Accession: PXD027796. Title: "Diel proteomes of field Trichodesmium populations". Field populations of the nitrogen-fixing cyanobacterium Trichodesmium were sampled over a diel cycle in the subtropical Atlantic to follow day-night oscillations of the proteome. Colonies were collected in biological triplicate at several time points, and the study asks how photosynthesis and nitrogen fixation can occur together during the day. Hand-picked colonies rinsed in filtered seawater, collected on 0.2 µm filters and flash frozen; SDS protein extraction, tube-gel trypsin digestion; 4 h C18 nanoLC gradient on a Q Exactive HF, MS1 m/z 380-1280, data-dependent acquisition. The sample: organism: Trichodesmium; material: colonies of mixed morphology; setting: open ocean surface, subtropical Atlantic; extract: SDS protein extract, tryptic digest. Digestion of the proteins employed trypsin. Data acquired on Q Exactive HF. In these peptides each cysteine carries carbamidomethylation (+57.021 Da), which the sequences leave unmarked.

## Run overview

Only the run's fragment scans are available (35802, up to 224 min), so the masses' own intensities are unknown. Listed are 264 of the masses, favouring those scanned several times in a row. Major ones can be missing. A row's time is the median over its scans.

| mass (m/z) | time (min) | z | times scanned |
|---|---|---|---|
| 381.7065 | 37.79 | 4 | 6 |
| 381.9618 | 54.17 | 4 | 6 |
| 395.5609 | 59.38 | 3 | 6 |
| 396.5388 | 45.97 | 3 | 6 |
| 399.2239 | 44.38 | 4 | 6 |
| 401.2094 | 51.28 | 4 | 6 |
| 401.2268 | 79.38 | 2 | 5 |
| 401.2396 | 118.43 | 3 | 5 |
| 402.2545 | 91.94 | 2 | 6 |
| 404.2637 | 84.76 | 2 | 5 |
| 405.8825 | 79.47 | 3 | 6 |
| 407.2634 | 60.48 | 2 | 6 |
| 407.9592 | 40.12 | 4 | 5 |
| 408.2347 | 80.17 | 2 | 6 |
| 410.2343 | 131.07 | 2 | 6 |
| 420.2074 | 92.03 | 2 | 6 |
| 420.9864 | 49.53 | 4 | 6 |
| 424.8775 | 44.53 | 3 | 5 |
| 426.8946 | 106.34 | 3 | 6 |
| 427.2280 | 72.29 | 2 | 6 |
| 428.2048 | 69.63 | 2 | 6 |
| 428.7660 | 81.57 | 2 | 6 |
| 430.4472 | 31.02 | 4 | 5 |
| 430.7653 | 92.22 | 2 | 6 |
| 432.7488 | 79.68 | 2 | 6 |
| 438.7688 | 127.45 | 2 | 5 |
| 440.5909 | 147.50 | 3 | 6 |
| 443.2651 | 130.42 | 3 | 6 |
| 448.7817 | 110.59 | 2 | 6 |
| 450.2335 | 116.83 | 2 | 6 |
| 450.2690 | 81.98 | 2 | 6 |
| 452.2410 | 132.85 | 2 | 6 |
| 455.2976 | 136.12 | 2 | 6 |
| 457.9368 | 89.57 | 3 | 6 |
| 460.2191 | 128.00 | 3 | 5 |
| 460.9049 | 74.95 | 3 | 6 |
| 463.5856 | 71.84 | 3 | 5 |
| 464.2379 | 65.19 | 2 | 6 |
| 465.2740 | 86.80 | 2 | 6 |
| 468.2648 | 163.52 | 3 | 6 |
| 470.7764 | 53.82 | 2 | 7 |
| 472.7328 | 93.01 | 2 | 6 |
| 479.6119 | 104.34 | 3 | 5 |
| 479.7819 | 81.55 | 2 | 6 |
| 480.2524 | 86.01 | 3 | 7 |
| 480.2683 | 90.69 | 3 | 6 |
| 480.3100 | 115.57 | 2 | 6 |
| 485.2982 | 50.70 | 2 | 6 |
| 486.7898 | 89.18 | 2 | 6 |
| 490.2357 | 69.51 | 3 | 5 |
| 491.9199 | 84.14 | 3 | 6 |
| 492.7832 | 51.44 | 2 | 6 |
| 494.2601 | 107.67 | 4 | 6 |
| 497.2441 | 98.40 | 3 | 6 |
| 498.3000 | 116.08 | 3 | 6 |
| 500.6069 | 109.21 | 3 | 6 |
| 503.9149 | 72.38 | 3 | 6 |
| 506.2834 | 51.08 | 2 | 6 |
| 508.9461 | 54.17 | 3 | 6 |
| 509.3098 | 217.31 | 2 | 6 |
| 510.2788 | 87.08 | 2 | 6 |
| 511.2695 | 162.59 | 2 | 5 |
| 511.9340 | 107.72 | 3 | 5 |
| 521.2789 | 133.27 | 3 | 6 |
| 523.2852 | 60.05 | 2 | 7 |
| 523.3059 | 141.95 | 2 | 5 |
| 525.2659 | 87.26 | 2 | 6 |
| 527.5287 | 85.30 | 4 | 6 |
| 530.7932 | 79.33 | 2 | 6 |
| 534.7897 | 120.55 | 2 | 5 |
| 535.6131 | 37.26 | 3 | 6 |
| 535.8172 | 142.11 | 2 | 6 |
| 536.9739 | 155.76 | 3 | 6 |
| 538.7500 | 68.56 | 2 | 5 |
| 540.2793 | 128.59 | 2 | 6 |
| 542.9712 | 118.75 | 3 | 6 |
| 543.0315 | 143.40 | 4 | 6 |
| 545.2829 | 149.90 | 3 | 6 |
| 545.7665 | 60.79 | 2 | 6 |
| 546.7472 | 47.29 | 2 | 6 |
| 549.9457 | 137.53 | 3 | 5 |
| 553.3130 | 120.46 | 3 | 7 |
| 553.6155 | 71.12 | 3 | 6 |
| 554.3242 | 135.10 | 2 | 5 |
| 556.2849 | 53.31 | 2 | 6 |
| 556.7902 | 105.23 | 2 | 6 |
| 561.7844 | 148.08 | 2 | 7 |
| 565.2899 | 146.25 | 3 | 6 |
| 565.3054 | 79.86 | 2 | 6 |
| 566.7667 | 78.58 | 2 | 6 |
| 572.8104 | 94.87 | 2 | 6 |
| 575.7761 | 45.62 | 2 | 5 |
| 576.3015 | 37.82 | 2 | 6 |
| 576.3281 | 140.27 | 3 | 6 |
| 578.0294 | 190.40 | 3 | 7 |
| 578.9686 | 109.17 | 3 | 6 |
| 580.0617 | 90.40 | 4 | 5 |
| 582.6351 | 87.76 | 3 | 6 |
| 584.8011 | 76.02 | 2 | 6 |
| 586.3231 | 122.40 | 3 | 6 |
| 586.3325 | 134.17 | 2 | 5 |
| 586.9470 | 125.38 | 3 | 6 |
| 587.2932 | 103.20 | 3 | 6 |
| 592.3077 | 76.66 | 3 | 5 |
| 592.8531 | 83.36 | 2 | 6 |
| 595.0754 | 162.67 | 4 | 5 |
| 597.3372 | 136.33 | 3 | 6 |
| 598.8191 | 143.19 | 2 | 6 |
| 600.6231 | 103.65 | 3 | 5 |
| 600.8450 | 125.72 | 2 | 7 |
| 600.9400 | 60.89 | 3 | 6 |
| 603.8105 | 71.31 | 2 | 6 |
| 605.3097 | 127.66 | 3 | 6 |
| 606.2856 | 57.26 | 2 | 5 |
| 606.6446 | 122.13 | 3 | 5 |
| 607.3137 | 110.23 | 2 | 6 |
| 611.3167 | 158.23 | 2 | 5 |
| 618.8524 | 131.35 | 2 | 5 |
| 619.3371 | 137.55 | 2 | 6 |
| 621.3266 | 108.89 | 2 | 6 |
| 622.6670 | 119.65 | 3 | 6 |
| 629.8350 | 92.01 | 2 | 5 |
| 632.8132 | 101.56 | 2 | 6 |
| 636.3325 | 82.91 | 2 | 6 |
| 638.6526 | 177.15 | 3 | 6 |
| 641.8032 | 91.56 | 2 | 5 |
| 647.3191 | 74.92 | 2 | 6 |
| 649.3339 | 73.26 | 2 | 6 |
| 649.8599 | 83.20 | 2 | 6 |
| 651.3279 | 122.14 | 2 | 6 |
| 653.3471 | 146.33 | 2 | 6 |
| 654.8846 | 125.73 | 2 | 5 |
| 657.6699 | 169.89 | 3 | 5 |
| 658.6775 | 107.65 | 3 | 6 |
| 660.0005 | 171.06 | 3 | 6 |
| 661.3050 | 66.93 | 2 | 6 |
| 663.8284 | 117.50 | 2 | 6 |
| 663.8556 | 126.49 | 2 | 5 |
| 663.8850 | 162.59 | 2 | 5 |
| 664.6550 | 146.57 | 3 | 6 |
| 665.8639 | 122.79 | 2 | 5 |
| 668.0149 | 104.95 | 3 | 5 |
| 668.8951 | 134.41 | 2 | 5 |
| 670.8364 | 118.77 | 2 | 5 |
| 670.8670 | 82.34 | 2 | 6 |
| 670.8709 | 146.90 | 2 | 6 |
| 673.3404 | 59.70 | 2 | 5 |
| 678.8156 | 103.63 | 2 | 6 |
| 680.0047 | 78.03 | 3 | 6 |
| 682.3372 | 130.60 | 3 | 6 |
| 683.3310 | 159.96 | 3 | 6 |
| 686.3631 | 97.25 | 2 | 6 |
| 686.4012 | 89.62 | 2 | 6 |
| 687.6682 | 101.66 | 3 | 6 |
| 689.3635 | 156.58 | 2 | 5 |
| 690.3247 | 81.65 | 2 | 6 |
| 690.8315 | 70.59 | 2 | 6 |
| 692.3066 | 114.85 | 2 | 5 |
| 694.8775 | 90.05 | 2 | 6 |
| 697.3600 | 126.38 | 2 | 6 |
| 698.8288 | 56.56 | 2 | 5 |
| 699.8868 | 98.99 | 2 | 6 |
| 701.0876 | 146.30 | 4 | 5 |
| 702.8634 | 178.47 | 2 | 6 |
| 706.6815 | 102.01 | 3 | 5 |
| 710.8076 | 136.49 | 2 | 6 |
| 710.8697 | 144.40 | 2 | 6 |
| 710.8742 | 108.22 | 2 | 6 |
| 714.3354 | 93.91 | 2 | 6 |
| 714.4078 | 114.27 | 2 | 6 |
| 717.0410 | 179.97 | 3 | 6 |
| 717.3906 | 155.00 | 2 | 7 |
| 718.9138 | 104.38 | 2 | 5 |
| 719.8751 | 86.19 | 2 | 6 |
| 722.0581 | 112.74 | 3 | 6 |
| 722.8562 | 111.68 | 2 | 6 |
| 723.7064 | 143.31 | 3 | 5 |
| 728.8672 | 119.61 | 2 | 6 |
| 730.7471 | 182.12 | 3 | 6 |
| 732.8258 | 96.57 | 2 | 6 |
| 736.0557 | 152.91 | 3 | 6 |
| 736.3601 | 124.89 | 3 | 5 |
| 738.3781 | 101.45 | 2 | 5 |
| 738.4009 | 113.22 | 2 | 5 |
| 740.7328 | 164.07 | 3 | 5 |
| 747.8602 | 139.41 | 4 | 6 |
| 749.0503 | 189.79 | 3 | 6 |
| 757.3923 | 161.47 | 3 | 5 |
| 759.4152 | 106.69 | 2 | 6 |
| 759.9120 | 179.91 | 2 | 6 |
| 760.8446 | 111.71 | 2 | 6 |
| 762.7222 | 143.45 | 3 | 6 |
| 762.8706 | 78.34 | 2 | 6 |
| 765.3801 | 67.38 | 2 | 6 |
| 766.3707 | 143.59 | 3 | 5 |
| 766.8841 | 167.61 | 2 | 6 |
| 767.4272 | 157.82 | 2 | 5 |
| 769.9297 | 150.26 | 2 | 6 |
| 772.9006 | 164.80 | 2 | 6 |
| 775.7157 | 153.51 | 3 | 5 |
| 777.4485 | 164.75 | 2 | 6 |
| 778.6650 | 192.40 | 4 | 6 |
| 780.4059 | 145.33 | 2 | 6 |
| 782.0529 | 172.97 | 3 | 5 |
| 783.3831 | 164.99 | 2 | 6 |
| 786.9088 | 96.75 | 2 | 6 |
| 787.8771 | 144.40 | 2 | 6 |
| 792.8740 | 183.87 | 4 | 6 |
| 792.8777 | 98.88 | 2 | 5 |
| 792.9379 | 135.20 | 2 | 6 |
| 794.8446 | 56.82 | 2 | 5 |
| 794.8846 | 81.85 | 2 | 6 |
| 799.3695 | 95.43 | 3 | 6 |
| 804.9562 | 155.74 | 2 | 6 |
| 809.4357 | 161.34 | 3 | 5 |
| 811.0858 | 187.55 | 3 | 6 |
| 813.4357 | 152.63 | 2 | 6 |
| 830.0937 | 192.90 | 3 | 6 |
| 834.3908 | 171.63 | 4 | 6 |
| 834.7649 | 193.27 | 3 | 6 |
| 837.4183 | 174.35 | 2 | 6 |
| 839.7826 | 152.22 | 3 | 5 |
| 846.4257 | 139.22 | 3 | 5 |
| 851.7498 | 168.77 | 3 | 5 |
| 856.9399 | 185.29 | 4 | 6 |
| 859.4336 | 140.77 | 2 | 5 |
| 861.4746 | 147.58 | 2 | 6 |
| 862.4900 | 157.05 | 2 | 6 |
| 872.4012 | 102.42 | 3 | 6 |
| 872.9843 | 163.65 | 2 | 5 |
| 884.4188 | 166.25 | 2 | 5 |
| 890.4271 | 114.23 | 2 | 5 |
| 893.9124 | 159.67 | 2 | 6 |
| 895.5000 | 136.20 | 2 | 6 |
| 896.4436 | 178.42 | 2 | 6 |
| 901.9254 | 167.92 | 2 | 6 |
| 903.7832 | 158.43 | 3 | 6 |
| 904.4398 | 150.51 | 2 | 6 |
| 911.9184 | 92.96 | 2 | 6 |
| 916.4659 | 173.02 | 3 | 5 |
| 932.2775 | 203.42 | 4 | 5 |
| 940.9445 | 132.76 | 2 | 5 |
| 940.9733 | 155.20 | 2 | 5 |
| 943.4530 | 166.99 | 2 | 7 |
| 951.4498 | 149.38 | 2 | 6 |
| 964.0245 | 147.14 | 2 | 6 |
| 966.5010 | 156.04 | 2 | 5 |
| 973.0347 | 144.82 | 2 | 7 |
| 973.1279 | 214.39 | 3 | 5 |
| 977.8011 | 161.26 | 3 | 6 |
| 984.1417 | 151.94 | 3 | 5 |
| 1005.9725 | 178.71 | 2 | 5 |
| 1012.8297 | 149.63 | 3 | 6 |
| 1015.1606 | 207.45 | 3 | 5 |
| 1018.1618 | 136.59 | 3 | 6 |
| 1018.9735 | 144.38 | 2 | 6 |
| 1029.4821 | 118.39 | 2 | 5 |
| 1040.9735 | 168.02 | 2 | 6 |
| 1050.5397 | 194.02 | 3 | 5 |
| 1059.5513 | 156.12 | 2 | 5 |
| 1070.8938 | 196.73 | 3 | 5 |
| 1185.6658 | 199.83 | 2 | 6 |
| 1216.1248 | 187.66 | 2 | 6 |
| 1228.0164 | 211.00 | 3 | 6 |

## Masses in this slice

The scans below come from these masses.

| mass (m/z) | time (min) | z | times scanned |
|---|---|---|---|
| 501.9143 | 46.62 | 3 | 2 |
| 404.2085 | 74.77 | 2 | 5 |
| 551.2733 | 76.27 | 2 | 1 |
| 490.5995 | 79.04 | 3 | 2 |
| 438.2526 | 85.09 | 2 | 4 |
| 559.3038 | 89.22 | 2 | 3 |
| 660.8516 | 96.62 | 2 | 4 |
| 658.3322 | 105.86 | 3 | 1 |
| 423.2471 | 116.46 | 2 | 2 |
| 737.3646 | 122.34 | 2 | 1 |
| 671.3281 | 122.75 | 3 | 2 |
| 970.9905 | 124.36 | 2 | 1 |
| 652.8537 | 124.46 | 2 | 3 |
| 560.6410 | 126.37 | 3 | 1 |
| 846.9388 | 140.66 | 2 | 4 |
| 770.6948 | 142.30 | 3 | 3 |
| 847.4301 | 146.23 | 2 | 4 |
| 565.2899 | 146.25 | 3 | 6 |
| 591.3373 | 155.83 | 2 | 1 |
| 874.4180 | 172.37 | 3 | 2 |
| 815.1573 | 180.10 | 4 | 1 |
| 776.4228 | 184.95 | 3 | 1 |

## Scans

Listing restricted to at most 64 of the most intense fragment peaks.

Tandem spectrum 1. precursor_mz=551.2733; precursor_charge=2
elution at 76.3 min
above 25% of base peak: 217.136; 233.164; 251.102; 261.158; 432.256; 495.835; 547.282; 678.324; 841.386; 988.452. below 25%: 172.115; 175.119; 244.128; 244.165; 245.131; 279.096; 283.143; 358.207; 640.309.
Best hit: IFYMDKER (prob. 0.99)
Annotated peaks: y6 (841.386), y5 (678.324), a2 (233.164), y7 (988.452), b2 (261.158), y3 (432.256), y4 (547.282), y1 (175.119), DK internal (244.128)

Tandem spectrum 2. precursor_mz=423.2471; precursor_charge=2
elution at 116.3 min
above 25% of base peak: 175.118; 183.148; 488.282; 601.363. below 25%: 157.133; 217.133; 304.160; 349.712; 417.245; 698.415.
Best hit: FPIAIER (prob. 0.40); FPIALER (prob. 0.40); FPLALER (prob. 0.15)
These differ only by I and L, which have the same mass.
Annotated peaks, taking the likeliest candidate: y4 (488.282), y5 (601.363), y1 (175.118), y6 (698.415), y6 2+ (349.712), y3 (417.245), y2 (304.160), a2 (217.133)

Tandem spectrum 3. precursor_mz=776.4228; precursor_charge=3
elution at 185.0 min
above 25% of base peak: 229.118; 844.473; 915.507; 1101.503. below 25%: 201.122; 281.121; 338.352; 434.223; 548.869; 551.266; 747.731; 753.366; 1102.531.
Best hit: DLKEMQQVEVVIAPSLLTEGK (prob. 0.90)
Annotated peaks: y8 (844.473), y9 (915.507), b9 (1101.503), b2 (229.118), b9 2+ (551.266), y4 (434.223), a2 (201.122)

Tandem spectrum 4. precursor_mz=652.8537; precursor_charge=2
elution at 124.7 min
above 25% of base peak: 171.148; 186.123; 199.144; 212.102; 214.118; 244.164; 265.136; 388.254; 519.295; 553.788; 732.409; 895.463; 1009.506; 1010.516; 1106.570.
Best hit: VVPNYNVMGIAK (prob. 0.99)
Annotated peaks: NV-CO internal (186.123), y10 (1106.570), a2 (171.148), PN internal (212.102), y9 M+1 (1010.516), y10 2+ (553.788), y9 (1009.506), y7 (732.409), y8 (895.463), y4 (388.254), NV internal (214.118), b2 (199.144), y5 (519.295)

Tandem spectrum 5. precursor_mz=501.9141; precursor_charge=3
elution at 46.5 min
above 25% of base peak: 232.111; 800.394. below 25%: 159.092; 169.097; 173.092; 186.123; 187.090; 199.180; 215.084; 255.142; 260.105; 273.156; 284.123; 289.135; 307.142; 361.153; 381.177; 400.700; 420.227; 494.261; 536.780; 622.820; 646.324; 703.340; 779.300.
Best hit: CVTASGKPGPEICK (prob. 0.99)
Annotated peaks: a2 (232.111), y7 (800.394), y2 (307.142), GK internal (186.123), b2 (260.105), PGPEI internal (494.261), y6 (703.340), y12 2+ (622.820), y7 2+ (400.700), TA internal (173.092), y5 (646.324), PGPE internal (381.177), SGK internal (273.156), b3 (361.153), y10 2+ (536.780), GPE internal (284.123), y3 (420.227), SGK-H2O internal (255.142)

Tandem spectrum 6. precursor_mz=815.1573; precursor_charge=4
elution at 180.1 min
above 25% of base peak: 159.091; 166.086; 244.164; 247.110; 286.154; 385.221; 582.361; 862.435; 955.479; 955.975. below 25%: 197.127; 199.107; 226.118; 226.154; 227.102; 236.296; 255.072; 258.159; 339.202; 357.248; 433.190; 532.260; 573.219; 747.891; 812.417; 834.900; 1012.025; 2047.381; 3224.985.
Best hit: VWVM[Oxidation]PEGYGSLLWTEANHGKEFQPQLPK (prob. 0.90)
Annotated peaks: b2 (286.154), y2 (244.164), y16 2+ M+1 (955.975), Imm-W (159.091), y5 (582.361), b3 (385.221), y15 2+ (862.435), y16 2+ (955.479), VM[Oxidation] internal (247.110), b4 (532.260), WVM[Oxidation] internal (433.190), y17 2+ (1012.025), a2 (258.159), y3 (357.248), PQL internal (339.202), QP internal (226.118), PE-CO internal (199.107), PE internal (227.102), y2-H2O (226.154)

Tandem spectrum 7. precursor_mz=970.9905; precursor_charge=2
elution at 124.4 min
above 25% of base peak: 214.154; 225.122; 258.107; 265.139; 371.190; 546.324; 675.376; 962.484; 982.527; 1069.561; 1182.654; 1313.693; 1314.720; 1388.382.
Best hit: QLEQEMLSGHIEGQTLK (prob. 0.90)
Annotated peaks: y10 (1069.561), b3 (371.190), y12 (1313.693), y6 (675.376), EQ internal (258.107), y11 (1182.654), prec-NH3 2+ (962.484), y5 (546.324), y9 (982.527), b2-NH3 (225.122), a2 (214.154)

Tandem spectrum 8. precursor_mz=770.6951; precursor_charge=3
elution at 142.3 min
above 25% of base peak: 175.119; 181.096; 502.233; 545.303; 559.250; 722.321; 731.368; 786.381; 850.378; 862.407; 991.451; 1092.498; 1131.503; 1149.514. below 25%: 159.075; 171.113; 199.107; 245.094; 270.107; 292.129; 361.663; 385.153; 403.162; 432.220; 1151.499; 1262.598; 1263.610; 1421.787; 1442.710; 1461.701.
Best hit: M[Oxidation]PSAVGYQPTLGTEMGELQER (prob. 0.99)
Annotated peaks: y10 (1149.514), y6 (731.368), y7 (862.407), b2-CH4SO (181.096), b8 (850.378), b6 (559.250), y1 (175.119), y8 (991.451), y4 (545.303), b7 (722.321), b8-CH4SO (786.381), b5 (502.233), y9 (1092.498), y10-H2O (1131.503), PT internal (199.107), b2 (245.094), y11 M+1 (1263.610), y11 (1262.598), AV internal (171.113), b4 (403.162), y3 (432.220), YQ internal (292.129), b4-H2O (385.153), SA internal (159.075)

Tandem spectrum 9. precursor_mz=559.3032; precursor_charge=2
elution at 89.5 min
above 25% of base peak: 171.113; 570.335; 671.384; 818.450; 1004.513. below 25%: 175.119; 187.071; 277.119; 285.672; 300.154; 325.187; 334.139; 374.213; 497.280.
Best hit: IGEFTPVQAR (prob. 0.99)
Annotated peaks: y5 (570.335), y9 (1004.513), b2 (171.113), y7 (818.450), y6 (671.384), b3 (300.154), y1 (175.119), y5 2+ (285.672), PVQ internal (325.187), GEF internal (334.139), EF internal (277.119), y3 (374.213), GE internal (187.071)

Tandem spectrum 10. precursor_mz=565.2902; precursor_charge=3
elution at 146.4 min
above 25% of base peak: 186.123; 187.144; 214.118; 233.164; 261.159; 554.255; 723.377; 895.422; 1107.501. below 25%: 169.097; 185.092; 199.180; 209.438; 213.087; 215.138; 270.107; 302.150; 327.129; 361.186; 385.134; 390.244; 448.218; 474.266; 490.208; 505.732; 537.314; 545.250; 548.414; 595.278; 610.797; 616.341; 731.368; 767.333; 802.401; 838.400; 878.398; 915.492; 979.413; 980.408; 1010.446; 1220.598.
Best hit: NVFLLPDGN[Deamidated]GEFSRK (prob. 0.99)
Annotated peaks: a2 (186.123), y10 (1107.501), FL internal (261.159), y10 2+ (554.255), FL-CO internal (233.164), y6 (723.377), b2 (214.118), y8 (895.422), PD internal (213.087), b3 (361.186), PDGN[Deamidated] internal (385.134), y9 (1010.446), y4 (537.314), y10-H2O 2+ (545.250), y11 2+ (610.797), PD-CO internal (185.092), y7 (838.400), y8 2+ (448.218), PDG internal (270.107), y8-NH3 (878.398), y9 2+ (505.732), y11 (1220.598), b4 (474.266), y3 (390.244)

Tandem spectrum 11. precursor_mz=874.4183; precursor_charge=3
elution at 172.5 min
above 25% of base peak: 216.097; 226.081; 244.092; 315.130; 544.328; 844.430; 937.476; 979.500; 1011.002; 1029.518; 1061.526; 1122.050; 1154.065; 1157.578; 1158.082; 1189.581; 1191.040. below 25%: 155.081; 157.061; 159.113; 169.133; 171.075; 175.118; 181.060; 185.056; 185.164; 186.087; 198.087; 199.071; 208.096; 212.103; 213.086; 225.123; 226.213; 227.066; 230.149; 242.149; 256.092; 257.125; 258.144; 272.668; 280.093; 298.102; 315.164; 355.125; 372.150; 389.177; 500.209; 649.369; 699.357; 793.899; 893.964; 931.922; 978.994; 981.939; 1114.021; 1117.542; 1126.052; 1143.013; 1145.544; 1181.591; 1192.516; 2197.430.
Best hit: no peptide assigned

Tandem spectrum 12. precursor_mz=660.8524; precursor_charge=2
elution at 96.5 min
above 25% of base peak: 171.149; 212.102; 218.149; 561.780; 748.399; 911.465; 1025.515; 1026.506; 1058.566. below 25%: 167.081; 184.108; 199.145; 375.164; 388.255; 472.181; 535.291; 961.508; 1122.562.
Compared with scan 4, this peptide measures about 16.00 Da heavier. Recurring here: scan 4's b2 and y4. Shifted by that mass: scan 4's y5 to 535.291, y7 to 748.399, y8 to 911.465, y9 to 1025.515, y10 to 1122.562.
Best hit: VVPNYNVM[Oxidation]GIAK (prob. 0.99)
Annotated peaks: PN internal (212.102), a2 (171.149), y10 2+ (561.780), y2 (218.149), y8 (911.465), y9 (1025.515), y7 (748.399), y10-CH4SO (1058.566), y5 (535.291), y10 (1122.562), y9-CH4SO (961.508), y4 (388.255), b2 (199.145), PNY internal (375.164), PN-CO internal (184.108)

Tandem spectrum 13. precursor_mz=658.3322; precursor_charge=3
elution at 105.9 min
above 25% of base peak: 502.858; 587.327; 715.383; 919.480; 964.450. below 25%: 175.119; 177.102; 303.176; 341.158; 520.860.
Best hit: VKNLGDTYYGFQGQVQR (prob. 0.90)
Annotated peaks: y5 (587.327), y8 (919.480), y6 (715.383), y2 (303.176), y1 (175.119)

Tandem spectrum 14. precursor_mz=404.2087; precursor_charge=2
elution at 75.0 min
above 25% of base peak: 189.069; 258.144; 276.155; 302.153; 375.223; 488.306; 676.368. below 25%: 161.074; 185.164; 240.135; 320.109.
Best hit: MGMLVEK (prob. 0.90)
Annotated peaks: y6 (676.368), y2 (276.155), y2-H2O (258.144), y3 (375.223), GML internal (302.153), b2 (189.069), y4 (488.306), b3 (320.109), a2 (161.074)

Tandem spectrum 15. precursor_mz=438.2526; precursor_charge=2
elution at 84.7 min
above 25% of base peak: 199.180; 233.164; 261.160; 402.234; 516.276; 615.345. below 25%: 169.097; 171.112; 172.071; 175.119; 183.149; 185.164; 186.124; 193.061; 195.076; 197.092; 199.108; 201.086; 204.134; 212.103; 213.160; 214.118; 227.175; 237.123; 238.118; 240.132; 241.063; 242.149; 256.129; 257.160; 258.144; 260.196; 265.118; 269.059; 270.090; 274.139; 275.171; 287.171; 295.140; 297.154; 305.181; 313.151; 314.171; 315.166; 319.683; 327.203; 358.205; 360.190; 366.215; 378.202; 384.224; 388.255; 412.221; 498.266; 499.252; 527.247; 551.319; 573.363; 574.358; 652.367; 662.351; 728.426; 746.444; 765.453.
Best hit: FLVNPTGK (prob. 0.95); FIVNPTGK (prob. 0.05)
These differ only by I and L, which have the same mass.
Annotated peaks, taking the likeliest candidate: a2 (233.164), y4 (402.234), y6 (615.345), y5 (516.276), b2 (261.160), y2 (204.134), y7 (728.426), y4-H2O (384.224), VN internal (214.118), y3 (305.181), PT internal (199.108), y3-H2O (287.171), y5-NH3 (499.252), NP internal (212.103), y5-H2O (498.266), y2-H2O (186.124), PT-CO internal (171.112), PTG internal (256.129), LV-CO internal (185.164), VNPT internal (412.221), LV internal (213.160), NPT-H2O internal (295.140), LVN internal (327.203), NPT internal (313.151), PTG-H2O internal (238.118)

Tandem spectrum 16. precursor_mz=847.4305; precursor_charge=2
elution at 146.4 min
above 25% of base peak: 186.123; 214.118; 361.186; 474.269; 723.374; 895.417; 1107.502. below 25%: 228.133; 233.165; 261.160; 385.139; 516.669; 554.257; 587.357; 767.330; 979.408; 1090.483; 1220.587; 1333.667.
Same neutral mass as scan 10, at another charge and at about the same time. The peaks in common include scan 10's b2, b3, b4, y6, y8, y10, y10 2+ and y11.
Best hit: NVFLLPDGN[Deamidated]GEFSRK (prob. 0.90)
Annotated peaks: b3 (361.186), y10 (1107.502), y6 (723.374), b2 (214.118), a2 (186.123), b4 (474.269), y8 (895.417), y11 (1220.587), FL internal (261.160), FL-CO internal (233.165), y12 (1333.667), y10-NH3 (1090.483), y10 2+ (554.257), b5 (587.357)

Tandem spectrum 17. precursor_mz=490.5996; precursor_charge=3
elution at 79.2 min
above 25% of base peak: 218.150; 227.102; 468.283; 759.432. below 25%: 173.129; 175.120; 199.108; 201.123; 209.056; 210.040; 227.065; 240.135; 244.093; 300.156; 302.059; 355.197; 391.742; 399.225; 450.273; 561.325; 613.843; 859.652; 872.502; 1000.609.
Best hit: DQPEKLPTTIEAK (prob. 0.99)
Annotated peaks: y7 (759.432), PEKL internal (468.283), y2 (218.150), PE internal (227.102), b2 (244.093), b2-NH3 (227.065), PEK internal (355.197), y9 (1000.609), PT internal (199.108), y5 (561.325), y8 (872.502), y11 2+ (613.843), y2-NH3 (201.123), PTT internal (300.156)

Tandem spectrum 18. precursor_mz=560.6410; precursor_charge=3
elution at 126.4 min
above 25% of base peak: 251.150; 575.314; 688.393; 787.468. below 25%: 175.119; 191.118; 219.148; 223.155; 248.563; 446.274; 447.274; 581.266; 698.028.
Best hit: HLTNDPSKVIESALR (prob. 0.99)
Annotated peaks: y6 (688.393), b2 (251.150), y7 (787.468), y5 (575.314), b5 (581.266), a2 (223.155), y1 (175.119), y4 (446.274)

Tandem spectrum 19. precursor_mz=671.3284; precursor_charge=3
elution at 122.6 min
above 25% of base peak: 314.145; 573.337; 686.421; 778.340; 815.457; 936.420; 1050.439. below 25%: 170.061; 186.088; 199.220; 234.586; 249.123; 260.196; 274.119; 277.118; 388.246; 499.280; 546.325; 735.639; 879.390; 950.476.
Best hit: EYRVDN[Deamidated]TGNFELGQQIK (prob. 0.95)
Annotated peaks: y6 (686.421), y5 (573.337), b9 (1050.439), b8 (936.420), b6 (778.340), y7 (815.457), GQQ internal (314.145), b7 (879.390), y4-NH3 (499.280), FE internal (277.118), y2 (260.196), FE-CO internal (249.123), GQ internal (186.088)

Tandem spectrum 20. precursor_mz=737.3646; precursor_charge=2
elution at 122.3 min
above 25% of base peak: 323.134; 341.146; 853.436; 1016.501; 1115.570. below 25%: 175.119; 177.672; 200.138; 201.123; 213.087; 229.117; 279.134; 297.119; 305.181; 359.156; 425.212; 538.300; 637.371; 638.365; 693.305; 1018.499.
Best hit: ETQVYSEVISYR (prob. 0.99)
Annotated peaks: y8 (1016.501), y9 (1115.570), y7 (853.436), b3-H2O (341.146), y5 (637.371), y1 (175.119), y3 (425.212), b2-H2O (213.087), y4 (538.300), b3 (359.156), IS internal (201.123), EV internal (229.117)

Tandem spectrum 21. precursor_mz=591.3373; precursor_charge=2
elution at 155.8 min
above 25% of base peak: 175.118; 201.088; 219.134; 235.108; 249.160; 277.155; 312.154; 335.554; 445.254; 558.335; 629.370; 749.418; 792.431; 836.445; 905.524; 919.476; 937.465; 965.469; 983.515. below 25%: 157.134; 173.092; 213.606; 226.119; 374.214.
Best hit: LYLYALAAAGR (prob. 0.99)
Annotated peaks: b2 (277.155), y8 (792.431), a2 (249.160), y6 (558.335), y7 (629.370), y9 (905.524), y5 (445.254), YA internal (235.108), y1 (175.118), y4 (374.214)

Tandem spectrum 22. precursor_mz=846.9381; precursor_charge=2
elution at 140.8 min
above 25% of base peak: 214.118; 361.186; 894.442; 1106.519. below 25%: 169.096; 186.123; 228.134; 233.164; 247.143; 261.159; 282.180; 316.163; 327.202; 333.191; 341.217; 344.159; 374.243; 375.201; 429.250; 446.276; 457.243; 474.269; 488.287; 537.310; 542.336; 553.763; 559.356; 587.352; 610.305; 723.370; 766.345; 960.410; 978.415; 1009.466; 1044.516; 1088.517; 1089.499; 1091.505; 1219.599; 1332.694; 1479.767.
Against scan 16, this peptide measures about 0.98 Da lighter. The peaks in common include scan 16's b2, b3, b4, b5 and y6. Moved by the same mass, divided by the ion's charge: that scan's y8 to 894.442, y10 to 1106.519, y10 2+ to 553.763, y11 to 1219.599, y12 to 1332.694.
Best hit: NVFLLPDGNGEFSRK (prob. 0.99)
Annotated peaks: y10 (1106.519), b3 (361.186), b2 (214.118), y8 (894.442), a2 (186.123), b4 (474.269), y11 (1219.599), FL internal (261.159), y10-NH3 (1089.499), FL-CO internal (233.164), y12 (1332.694), y13 (1479.767), y10 2+ (553.763), a4 (446.276), y10-H2O (1088.517), a3 (333.191), y9 (1009.466), b5 (587.352), b3-NH3 (344.159), y11 2+ (610.305), y4 (537.310), b4-NH3 (457.243), y6 (723.370), VF internal (247.143), FLL internal (374.243), a5 (559.356)

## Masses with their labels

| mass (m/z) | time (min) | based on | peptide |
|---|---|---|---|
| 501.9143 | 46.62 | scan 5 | CVTASGKPGPEICK |
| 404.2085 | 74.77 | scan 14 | MGMLVEK |
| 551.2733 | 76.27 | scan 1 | IFYMDKER |
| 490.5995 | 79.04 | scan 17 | DQPEKLPTTIEAK |
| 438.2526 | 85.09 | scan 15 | FLVNPTGK |
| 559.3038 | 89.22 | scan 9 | IGEFTPVQAR |
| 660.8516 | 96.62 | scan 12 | VVPNYNVM[Oxidation]GIAK |
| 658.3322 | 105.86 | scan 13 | VKNLGDTYYGFQGQVQR |
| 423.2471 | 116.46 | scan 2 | FPIAIER (I or L uncertain) |
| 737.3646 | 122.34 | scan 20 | ETQVYSEVISYR |
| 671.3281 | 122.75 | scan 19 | EYRVDN[Deamidated]TGNFELGQQIK |
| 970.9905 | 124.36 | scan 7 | QLEQEMLSGHIEGQTLK |
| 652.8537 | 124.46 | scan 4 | VVPNYNVMGIAK |
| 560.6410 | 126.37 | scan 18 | HLTNDPSKVIESALR |
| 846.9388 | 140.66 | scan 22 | NVFLLPDGNGEFSRK |
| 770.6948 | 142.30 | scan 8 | M[Oxidation]PSAVGYQPTLGTEMGELQER |
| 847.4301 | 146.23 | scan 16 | NVFLLPDGN[Deamidated]GEFSRK |
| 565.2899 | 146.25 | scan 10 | NVFLLPDGN[Deamidated]GEFSRK |
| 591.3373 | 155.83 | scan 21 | LYLYALAAAGR |
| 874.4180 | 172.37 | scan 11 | unknown |
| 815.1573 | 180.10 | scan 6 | VWVM[Oxidation]PEGYGSLLWTEANHGKEFQPQLPK |
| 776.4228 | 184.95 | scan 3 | DLKEMQQVEVVIAPSLLTEGK |